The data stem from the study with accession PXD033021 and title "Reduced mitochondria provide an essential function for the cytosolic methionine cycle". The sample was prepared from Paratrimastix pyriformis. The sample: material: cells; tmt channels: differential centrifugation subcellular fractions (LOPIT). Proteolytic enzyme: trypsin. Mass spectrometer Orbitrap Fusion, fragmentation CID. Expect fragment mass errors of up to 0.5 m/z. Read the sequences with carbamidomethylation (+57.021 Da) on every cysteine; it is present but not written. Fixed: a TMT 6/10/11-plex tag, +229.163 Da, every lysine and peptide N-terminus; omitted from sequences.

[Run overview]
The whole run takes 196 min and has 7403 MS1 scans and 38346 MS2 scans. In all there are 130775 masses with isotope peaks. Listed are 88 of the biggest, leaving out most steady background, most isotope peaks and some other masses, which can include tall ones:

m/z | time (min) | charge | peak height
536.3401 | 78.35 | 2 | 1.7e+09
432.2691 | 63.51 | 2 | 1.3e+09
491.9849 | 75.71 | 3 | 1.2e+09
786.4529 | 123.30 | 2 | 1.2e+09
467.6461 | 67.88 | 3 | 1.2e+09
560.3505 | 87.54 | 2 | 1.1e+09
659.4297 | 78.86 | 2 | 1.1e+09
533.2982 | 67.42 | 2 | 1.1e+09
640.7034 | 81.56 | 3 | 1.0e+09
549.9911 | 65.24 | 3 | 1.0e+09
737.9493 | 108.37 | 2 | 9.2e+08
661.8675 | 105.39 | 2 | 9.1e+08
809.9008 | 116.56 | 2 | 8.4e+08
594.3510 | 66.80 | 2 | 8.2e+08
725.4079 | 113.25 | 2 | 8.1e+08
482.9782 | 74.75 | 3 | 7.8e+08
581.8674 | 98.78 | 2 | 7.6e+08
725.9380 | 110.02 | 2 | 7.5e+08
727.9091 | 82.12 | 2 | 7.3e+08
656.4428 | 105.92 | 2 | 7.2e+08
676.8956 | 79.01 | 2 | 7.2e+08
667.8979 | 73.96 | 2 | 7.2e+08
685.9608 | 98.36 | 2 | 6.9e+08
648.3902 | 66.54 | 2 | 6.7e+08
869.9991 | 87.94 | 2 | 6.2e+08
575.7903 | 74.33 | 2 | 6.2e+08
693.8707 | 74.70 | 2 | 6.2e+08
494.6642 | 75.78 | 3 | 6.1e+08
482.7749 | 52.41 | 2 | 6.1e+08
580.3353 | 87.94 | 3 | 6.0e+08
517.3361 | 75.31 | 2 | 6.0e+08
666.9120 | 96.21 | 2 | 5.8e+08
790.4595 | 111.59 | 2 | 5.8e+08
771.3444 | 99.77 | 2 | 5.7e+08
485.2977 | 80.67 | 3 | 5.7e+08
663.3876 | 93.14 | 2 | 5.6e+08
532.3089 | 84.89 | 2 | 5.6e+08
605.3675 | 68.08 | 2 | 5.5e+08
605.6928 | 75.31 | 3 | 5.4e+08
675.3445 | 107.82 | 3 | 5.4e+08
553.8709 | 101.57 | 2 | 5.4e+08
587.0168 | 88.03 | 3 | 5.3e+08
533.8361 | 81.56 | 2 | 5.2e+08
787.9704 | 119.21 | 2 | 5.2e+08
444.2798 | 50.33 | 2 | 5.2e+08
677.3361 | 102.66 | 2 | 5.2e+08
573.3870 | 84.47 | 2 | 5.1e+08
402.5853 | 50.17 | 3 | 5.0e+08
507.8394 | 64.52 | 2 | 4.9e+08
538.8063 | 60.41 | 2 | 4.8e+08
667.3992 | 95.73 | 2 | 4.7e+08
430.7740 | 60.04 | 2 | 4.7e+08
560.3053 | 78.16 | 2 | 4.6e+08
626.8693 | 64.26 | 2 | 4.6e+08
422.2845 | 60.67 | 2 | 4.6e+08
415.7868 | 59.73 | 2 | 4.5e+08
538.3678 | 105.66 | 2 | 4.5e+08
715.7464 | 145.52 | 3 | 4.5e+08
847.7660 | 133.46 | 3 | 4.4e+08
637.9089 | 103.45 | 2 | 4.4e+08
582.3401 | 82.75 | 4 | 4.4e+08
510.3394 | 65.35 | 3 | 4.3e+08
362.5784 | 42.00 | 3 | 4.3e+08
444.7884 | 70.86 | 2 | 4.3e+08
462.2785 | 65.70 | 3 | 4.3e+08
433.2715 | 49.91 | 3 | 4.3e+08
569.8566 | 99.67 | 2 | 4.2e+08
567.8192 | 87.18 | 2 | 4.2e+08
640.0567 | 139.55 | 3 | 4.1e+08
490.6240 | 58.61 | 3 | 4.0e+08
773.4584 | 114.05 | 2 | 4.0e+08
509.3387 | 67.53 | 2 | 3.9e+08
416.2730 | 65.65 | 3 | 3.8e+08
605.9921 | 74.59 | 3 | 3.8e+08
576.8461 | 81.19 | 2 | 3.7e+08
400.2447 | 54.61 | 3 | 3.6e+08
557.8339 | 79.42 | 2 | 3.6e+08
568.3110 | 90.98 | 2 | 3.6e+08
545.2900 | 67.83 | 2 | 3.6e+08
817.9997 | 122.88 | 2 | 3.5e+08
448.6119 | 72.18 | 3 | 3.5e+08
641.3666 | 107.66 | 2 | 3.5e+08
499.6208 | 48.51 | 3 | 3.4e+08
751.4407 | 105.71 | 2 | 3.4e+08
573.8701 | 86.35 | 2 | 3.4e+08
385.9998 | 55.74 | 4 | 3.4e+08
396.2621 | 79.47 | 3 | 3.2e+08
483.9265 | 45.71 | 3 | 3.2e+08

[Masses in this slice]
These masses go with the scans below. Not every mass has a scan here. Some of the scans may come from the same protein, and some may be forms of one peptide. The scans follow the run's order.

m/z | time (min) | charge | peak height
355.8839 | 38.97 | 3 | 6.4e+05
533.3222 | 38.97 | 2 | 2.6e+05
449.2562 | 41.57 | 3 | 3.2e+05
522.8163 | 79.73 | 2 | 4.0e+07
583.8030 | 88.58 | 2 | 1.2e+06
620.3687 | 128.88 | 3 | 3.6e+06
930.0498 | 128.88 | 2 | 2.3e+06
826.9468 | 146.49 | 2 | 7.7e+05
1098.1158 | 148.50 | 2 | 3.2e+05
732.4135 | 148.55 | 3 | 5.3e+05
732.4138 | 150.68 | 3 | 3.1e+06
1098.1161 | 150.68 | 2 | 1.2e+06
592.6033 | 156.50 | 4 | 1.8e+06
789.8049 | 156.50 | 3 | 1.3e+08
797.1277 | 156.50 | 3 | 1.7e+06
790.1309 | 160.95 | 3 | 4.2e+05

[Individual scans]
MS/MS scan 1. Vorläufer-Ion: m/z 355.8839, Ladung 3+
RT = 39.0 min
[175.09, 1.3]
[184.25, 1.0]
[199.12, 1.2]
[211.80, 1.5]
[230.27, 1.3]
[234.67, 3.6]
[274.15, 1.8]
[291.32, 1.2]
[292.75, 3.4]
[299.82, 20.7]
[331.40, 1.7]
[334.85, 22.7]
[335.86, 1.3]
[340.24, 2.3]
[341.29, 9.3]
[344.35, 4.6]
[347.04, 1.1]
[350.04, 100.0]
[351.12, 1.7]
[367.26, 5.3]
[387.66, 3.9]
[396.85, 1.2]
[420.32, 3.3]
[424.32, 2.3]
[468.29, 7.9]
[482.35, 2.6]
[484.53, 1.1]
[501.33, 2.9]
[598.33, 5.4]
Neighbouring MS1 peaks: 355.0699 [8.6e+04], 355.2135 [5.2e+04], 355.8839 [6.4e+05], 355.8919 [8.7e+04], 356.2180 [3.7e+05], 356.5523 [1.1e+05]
Proposed peptide: HTPNLVR
Estimated probability: 99%
Annotated peaks:
299.82	y5 2+
341.29	y6-H2O 2+
468.29	b2
598.33	y5
367.26	b1
234.67	b2 2+
501.33	y4
340.24	b4 2+

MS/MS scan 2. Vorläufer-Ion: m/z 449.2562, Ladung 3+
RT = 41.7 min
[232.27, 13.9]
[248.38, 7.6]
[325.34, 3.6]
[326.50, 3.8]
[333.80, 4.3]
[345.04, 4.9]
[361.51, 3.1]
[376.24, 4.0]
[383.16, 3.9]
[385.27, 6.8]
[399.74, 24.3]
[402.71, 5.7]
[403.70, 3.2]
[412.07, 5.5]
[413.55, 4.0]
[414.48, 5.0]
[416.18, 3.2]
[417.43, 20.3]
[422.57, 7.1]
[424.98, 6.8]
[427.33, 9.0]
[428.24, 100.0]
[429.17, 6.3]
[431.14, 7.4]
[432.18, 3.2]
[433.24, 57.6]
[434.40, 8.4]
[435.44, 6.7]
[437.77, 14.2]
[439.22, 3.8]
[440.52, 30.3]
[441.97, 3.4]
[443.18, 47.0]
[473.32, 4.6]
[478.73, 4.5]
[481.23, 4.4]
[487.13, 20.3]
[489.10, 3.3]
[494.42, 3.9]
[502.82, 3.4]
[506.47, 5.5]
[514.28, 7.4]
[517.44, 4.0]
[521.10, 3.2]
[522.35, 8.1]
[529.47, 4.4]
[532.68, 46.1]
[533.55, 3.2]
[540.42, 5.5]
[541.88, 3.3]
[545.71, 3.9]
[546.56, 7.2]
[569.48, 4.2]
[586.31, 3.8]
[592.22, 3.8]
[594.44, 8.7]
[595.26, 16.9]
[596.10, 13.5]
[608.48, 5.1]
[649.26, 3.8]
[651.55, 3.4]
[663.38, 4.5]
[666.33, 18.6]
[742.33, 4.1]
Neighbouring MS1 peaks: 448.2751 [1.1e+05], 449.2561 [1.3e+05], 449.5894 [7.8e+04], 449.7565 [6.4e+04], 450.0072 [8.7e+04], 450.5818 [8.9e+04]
Proposed peptide: not identified

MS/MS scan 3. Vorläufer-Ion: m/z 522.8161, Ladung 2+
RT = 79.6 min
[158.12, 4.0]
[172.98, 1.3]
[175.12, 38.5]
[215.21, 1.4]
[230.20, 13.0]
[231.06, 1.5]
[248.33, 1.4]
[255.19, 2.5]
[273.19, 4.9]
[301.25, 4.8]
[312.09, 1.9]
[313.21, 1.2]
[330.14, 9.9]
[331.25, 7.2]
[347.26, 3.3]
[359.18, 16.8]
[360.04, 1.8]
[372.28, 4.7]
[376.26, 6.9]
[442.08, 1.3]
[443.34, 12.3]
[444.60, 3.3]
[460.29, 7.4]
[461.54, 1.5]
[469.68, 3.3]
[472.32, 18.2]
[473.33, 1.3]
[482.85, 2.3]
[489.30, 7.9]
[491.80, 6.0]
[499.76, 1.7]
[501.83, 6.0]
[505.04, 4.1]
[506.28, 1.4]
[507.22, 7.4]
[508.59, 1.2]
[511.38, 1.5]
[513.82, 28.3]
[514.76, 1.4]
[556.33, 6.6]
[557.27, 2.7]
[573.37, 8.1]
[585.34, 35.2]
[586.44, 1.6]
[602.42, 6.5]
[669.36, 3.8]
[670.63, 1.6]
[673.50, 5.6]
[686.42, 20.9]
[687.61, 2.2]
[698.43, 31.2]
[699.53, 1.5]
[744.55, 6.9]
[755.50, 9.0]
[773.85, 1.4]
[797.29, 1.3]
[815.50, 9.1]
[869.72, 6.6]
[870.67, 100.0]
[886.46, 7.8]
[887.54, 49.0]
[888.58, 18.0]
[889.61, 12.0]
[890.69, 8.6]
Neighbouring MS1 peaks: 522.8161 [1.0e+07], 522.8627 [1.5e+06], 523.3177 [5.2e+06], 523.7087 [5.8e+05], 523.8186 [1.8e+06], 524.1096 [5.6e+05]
Proposed peptide: ELLTSPR
Estimated probability: 50%
Lower-ranked matches: ELTLSPR (5%)
Two adjacent residues could be the other way round.
Annotated peaks for the leading candidate:
870.67	b6
175.12	y1
585.34	b3
513.82	precursor-H2O 2+
686.42	y6 or b4
472.32	b2
359.18	y3 or b1
755.50	b5-H2O
573.37	y5
460.29	y4
556.33	y5-NH3
158.12	y1-NH3
557.27	y5-NH3 13C
255.19	y2-NH3
586.44	b3 13C
473.33	b2 13C

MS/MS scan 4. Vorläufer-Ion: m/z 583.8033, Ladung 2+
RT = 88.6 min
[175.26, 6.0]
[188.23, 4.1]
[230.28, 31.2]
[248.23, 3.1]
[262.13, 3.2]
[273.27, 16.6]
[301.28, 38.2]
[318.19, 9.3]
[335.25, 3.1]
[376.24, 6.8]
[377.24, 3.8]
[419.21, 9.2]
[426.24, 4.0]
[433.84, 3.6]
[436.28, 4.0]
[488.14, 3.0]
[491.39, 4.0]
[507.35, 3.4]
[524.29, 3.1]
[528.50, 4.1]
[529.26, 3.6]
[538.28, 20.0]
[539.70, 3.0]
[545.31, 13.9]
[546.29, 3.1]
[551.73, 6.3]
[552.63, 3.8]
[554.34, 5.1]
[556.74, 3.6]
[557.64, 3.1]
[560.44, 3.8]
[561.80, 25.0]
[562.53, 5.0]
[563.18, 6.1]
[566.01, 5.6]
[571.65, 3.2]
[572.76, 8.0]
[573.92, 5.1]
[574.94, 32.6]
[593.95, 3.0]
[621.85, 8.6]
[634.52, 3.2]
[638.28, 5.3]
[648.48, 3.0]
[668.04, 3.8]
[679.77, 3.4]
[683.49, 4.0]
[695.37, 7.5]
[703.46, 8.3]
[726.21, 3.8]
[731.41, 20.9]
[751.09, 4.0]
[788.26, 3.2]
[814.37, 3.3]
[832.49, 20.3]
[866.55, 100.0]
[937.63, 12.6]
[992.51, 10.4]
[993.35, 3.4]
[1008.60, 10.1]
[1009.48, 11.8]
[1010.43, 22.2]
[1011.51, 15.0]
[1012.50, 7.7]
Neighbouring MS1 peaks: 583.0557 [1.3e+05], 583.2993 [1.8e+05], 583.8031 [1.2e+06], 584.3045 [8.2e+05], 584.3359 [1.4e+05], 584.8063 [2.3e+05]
Proposed peptide: APFWTCR
Estimated probability: 95%
Annotated peaks:
866.55	y6
301.28	b1
574.94	precursor-H2O 2+
731.41	b4
832.49	b5
273.27	a1
545.31	b3
992.51	b6
318.19	y2-NH3
419.21	y3-NH3
703.46	a4
175.26	y1
436.28	y3
433.84	y6 2+
993.35	b6 13C
814.37	b5-H2O
546.29	b3 13C
335.25	y2

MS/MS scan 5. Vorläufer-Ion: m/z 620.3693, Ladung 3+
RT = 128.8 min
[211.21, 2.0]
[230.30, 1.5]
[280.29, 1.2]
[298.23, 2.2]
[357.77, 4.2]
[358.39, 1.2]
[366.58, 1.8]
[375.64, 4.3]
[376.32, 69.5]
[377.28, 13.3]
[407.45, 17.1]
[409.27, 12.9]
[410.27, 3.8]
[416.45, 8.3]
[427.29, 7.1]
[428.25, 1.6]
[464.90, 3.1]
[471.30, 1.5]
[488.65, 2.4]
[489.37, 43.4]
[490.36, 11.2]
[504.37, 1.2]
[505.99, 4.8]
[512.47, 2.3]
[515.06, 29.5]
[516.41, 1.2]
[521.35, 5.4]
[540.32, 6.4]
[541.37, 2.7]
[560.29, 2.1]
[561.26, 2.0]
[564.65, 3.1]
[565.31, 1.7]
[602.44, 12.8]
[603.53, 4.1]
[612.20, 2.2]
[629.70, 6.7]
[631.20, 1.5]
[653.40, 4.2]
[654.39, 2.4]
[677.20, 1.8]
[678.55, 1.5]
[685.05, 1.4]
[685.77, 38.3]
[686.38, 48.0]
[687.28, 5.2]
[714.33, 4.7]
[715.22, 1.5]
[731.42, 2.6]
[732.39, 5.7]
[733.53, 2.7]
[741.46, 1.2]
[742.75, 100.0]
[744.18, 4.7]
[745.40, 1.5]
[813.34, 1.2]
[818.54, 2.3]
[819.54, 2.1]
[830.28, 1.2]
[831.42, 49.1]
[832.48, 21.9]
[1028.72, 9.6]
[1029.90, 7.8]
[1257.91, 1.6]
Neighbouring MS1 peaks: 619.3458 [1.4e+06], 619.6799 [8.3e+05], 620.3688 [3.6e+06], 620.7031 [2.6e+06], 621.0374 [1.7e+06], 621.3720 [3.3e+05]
Proposed peptide: DSGAATVPLSELLK
Estimated probability: 99%
Annotated peaks:
742.75	b13 2+
376.32	y1
831.42	b7
489.37	y2
685.77	b12 2+ or y11 2+
515.06	y7 2+
832.48	b7 13C
407.45	b7-H2O 2+
377.28	y1 13C
602.44	y3
490.36	y2 13C
1028.72	y7
416.45	b7 2+
1029.90	y7 13C
732.39	b6
521.35	b9 2+
505.99	y7-H2O 2+
603.53	y3 13C
464.90	b8 2+
731.42	y4
512.47	b9-H2O 2+
818.54	y5
560.29	b4

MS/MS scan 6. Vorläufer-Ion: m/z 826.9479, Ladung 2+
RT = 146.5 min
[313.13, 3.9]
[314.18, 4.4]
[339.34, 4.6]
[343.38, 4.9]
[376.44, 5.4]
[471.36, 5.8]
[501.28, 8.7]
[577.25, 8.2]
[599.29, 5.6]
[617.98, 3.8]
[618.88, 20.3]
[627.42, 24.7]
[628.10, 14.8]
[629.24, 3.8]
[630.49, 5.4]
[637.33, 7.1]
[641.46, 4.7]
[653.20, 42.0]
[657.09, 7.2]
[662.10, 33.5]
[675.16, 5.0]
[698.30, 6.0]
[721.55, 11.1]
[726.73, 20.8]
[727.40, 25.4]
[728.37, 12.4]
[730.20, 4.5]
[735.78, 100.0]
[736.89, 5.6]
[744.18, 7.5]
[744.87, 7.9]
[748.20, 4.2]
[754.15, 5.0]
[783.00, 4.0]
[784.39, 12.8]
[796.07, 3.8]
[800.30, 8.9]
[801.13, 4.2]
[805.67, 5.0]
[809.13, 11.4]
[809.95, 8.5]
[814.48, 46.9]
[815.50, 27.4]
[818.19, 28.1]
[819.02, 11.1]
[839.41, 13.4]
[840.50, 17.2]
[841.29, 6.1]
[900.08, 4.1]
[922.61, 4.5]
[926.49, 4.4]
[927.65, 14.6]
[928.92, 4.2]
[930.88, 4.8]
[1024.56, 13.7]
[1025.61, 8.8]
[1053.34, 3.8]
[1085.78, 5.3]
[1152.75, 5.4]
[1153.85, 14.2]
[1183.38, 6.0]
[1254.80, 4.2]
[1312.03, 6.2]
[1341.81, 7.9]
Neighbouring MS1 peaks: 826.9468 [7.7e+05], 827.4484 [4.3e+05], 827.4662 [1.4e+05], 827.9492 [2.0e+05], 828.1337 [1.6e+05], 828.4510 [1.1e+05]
Proposed peptide: LQQGASPLQTSFF
Estimated probability: 99%
Annotated peaks:
814.48	b6
818.19	precursor-H2O 2+
815.50	b6 13C
727.40	b5
1024.56	b8
839.41	y7
728.37	b5 13C
1025.61	b8 13C
501.28	y4
471.36	b2
599.29	b3
1152.75	b9
343.38	b1
926.49	y8
313.13	y2
629.24	y5

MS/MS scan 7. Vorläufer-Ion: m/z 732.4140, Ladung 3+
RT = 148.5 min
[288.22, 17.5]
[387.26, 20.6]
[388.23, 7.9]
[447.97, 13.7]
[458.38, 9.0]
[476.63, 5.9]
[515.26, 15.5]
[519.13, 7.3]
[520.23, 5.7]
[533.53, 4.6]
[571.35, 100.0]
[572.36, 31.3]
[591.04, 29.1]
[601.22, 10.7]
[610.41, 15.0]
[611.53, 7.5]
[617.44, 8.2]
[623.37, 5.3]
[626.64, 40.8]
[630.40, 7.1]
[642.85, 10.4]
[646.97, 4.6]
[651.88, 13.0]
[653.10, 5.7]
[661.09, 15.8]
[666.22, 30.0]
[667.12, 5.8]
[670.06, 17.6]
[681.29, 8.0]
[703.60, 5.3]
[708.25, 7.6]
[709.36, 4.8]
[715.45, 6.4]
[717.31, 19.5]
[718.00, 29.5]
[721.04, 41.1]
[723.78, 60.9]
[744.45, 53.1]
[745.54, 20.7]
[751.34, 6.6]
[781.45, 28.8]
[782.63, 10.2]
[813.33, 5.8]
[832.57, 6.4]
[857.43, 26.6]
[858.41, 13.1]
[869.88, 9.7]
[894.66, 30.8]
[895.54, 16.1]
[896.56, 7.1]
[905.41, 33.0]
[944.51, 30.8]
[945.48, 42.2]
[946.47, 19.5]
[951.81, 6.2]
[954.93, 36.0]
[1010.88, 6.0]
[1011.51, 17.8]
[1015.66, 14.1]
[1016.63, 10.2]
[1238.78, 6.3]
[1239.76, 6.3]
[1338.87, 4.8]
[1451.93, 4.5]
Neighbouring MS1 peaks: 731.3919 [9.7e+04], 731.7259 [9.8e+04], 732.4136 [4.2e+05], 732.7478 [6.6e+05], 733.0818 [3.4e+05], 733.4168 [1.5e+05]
Proposed peptide: DLIPLLGNDASINN[Deamidated]GAVLR
Estimated probability: 95%
Annotated peaks:
571.35	b3
744.45	y7
945.48	b17-H2O 2+
626.64	b10 2+
954.93	b17 2+
905.41	b16 2+
572.36	b3 13C
944.51	y9
894.66	b6
591.04	b9 2+
781.45	b5
857.43	y8
745.54	y7 13C
387.26	y3
717.31	b12-H2O 2+
1011.51	b18 2+
670.06	b11 2+
288.22	y2
895.54	b6 13C
661.09	b11-H2O 2+
515.26	y5
1015.66	y10
447.97	b6 2+
858.41	y8 13C
782.63	b5 13C
1016.63	y10 13C
869.88	y17 2+ or b15 2+
458.38	y4
617.44	b10-H2O 2+
630.40	y6
1338.87	b11
1451.93	b12

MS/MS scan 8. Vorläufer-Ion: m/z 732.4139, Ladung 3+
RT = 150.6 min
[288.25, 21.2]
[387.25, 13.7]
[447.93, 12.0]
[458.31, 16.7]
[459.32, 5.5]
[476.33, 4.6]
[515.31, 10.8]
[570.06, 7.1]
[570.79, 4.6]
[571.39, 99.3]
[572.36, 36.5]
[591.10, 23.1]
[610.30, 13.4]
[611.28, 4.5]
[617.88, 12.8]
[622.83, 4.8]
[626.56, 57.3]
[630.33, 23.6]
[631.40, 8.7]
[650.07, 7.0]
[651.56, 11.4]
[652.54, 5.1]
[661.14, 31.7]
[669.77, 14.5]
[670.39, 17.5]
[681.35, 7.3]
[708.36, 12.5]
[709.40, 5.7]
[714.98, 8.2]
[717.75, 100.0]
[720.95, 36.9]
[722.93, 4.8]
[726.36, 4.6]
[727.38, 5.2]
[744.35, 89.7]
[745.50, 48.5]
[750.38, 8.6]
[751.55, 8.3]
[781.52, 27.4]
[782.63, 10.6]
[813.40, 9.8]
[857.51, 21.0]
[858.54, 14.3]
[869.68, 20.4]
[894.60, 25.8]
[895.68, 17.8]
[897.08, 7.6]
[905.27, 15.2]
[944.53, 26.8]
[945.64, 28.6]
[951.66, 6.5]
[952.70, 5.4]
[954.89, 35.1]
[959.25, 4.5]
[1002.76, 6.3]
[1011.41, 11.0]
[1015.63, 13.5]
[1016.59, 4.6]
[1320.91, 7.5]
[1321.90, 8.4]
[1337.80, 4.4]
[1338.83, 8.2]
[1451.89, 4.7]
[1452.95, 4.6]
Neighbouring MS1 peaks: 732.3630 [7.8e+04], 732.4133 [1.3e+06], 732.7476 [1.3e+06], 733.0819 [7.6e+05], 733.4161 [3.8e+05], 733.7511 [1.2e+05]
The same precursor as scan 7, but 2 min later. Shared peaks include that scan's y2, y3, y5, y6, y7, y8, y9 and y10.
Proposed peptide: DLIPLLGNDASINN[Deamidated]GAVLR
Estimated probability: 95%
Annotated peaks:
717.75	b12-H2O 2+
571.39	b3
744.35	y7
626.56	b10 2+
745.50	y7 13C
572.36	b3 13C
954.89	b17 2+
661.14	b11-H2O 2+
945.64	b17-H2O 2+
781.52	b5
944.53	y9
894.60	b6
630.33	y6
591.10	b9 2+
288.25	y2
857.51	y8
869.68	y17 2+ or b15 2+
895.68	b6 13C
458.31	y4 or b2
905.27	b16 2+
669.77	b11 2+
858.54	y8 13C
387.25	y3
1015.63	y10
708.36	y14 2+
447.93	b6 2+
651.56	y13 2+
1011.41	b18 2+
515.31	y5
782.63	b5 13C
813.40	y16 2+
631.40	y6 13C
1338.83	b11
951.66	b7
727.38	y7-NH3
622.83	y12 2+
1451.89	b12
476.33	b7 2+
1452.95	b12 13C
1016.59	y10 13C

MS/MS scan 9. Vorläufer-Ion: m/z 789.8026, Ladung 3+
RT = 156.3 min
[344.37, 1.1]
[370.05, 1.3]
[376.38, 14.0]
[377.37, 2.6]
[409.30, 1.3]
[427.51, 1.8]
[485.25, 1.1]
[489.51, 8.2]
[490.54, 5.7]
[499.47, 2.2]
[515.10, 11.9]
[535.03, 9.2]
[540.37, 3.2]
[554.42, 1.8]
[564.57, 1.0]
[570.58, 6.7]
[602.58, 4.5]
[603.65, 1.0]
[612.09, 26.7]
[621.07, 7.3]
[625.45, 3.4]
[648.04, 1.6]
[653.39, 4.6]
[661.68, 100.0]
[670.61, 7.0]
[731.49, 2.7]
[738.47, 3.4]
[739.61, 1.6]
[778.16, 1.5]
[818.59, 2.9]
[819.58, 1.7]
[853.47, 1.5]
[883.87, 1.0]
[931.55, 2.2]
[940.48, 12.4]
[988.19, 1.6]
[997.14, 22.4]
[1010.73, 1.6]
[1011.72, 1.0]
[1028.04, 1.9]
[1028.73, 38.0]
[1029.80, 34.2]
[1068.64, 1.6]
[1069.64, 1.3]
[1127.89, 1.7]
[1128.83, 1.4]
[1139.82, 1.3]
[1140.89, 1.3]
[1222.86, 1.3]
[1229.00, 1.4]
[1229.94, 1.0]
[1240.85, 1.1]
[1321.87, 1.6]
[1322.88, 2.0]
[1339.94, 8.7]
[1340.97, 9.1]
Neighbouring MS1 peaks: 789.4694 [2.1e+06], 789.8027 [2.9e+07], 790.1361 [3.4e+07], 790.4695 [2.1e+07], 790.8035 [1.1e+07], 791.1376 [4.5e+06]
Against scan 5, this peptide measures about 508.30 Da heavier. Recurring here: scan 5's y1, y2, y3, y4, y5, y7 and y7 2+. Shifted by that mass, divided by the ion's charge: scan 5's b7 to 1339.94 (b12 here), b7 2+ to 670.61 (b12 2+ here).
Proposed peptide: NPLALDSGAATVPLSELLK
Estimated probability: 99%
Annotated peaks:
661.68	b12-H2O 2+
1028.73	y7
612.09	b11-H2O 2+
376.38	y1
940.48	b7 or b17 2+
515.10	y7 2+
535.03	b9 2+
1340.97	b12 13C
1339.94	b12
489.51	y2
621.07	b11 2+
670.61	b12 2+
570.58	b10 2+
602.58	y3
625.45	b4
738.47	b5
818.59	y5
731.49	y4
377.37	y1 13C
499.47	b8 2+
819.58	y5 13C
739.61	b5 13C
603.65	y3 13C

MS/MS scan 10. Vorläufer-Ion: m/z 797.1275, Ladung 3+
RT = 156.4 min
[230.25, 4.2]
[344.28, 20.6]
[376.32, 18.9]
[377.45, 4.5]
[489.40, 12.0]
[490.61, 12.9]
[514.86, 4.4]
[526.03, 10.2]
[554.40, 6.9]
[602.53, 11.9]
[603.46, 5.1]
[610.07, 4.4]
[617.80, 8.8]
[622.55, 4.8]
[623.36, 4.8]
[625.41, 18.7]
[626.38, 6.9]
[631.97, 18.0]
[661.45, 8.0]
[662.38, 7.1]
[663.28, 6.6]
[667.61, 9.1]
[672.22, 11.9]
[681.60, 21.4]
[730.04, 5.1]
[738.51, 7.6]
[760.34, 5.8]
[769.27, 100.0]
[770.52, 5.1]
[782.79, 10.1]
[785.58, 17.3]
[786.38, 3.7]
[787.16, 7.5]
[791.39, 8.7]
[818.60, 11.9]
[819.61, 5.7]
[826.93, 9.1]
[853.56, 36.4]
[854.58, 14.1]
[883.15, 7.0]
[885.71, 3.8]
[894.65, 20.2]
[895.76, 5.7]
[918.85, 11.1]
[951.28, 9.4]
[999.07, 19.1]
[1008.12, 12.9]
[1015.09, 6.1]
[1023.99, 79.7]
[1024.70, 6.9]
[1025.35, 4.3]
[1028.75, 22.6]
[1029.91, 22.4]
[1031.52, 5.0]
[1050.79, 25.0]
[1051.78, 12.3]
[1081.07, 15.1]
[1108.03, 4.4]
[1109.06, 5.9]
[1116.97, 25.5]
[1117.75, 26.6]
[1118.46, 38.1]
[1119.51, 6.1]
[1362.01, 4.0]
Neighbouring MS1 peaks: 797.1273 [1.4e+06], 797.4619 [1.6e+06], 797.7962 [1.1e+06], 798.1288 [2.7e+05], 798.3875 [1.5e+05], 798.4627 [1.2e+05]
Proposed peptide: unknown

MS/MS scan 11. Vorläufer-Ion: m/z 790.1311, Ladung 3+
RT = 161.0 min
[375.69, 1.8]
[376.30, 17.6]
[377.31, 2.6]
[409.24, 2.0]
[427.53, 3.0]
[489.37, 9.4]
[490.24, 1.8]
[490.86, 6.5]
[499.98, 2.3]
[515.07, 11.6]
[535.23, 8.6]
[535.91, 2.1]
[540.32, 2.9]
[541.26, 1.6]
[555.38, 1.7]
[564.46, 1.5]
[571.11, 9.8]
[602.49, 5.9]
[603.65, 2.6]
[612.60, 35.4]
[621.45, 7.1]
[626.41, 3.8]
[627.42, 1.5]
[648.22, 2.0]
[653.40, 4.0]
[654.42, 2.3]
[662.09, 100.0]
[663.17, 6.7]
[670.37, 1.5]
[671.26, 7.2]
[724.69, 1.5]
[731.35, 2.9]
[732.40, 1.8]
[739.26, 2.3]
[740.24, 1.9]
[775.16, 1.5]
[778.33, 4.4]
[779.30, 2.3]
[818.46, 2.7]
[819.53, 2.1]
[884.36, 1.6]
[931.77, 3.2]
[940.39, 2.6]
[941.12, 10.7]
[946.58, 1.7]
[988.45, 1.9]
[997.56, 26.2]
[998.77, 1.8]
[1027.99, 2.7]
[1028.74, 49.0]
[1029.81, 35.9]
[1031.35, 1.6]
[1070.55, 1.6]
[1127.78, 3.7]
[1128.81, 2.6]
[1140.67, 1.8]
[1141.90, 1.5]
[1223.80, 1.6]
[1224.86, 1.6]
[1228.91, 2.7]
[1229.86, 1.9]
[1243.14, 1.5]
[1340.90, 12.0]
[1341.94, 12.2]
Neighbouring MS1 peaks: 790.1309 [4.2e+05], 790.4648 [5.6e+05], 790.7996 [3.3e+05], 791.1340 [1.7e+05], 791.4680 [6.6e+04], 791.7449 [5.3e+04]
Compared with scan 9, the neutral mass is about 0.99 Da heavier. The peaks in common include that scan's b9 2+, b11 2+, y1, y2, y3, y5, y7 and y7 2+.
Proposed peptide: N[Deamidated]PLALDSGAATVPLSELLK
Estimated probability: 90%
Annotated peaks:
662.09	b12-H2O 2+
1028.74	y7
1029.81	y7 13C
612.60	b11-H2O 2+
997.56	b18 2+
376.30	y1
1341.94	b12 13C
1340.90	b12
515.07	y7 2+
571.11	b10 2+
489.37	y2
535.23	b9 2+
621.45	b11 2+
602.49	y3
626.41	b4
1127.78	y8
1228.91	y9
818.46	y5
1128.81	y8 13C
377.31	y1 13C
603.65	y3 13C
1229.86	y9 13C
490.24	y2 13C
1140.67	b10
627.42	b4 13C

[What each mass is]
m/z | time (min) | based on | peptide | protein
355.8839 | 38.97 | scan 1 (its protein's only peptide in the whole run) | HTPNLVR | TLDc domain-containing protein (A0ABQ8UNV9) (rests on one peptide)
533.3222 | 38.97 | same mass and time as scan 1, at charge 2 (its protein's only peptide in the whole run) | HTPNLVR | TLDc domain-containing protein (A0ABQ8UNV9) (rests on one peptide)
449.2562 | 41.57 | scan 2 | not assigned | -
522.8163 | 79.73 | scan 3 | ELLTSPR (only a guess) | -
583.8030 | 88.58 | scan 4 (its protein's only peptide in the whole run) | APFWTCR | GMP-PDE (A0ABQ8UT55) (rests on one peptide)
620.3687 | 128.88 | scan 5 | DSGAATVPLSELLK | Pyruvate:ferredoxin oxidoreductase (A0ABQ8U3Y7)
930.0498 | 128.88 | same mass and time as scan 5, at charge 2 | DSGAATVPLSELLK | Pyruvate:ferredoxin oxidoreductase (A0ABQ8U3Y7)
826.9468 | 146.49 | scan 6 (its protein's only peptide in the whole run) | LQQGASPLQTSFF | EIF5-mimic protein (A0ABQ8UFZ7) (rests on one peptide)
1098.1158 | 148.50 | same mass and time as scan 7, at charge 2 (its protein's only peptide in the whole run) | DLIPLLGNDASINN[Deamidated]GAVLR | EIF5-mimic protein (A0ABQ8UFZ7) (rests on one peptide)
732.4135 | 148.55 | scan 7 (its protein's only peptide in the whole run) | DLIPLLGNDASINN[Deamidated]GAVLR | EIF5-mimic protein (A0ABQ8UFZ7) (rests on one peptide)
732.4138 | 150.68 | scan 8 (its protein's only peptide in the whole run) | DLIPLLGNDASINN[Deamidated]GAVLR | EIF5-mimic protein (A0ABQ8UFZ7) (rests on one peptide)
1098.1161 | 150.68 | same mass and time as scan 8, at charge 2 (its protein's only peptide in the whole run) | DLIPLLGNDASINN[Deamidated]GAVLR | EIF5-mimic protein (A0ABQ8UFZ7) (rests on one peptide)
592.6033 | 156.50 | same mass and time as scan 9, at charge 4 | NPLALDSGAATVPLSELLK | Pyruvate:ferredoxin oxidoreductase (A0ABQ8U3Y7)
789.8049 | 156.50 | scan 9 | NPLALDSGAATVPLSELLK | Pyruvate:ferredoxin oxidoreductase (A0ABQ8U3Y7)
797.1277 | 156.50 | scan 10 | not assigned | -
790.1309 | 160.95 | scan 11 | N[Deamidated]PLALDSGAATVPLSELLK | Pyruvate:ferredoxin oxidoreductase (A0ABQ8U3Y7)

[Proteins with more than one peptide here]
- Scans 5, 9 and 11: 2 peptides of Pyruvate:ferredoxin oxidoreductase (PAPYR_13313, A0ABQ8U3Y7). These scans cover residues 85-103 of its 162 residues.
- Scans 6, 7 and 8: 2 peptides of EIF5-mimic protein (PAPYR_8504, A0ABQ8UFZ7). These scans cover residues 86-98 and 174-192 of its 485 residues.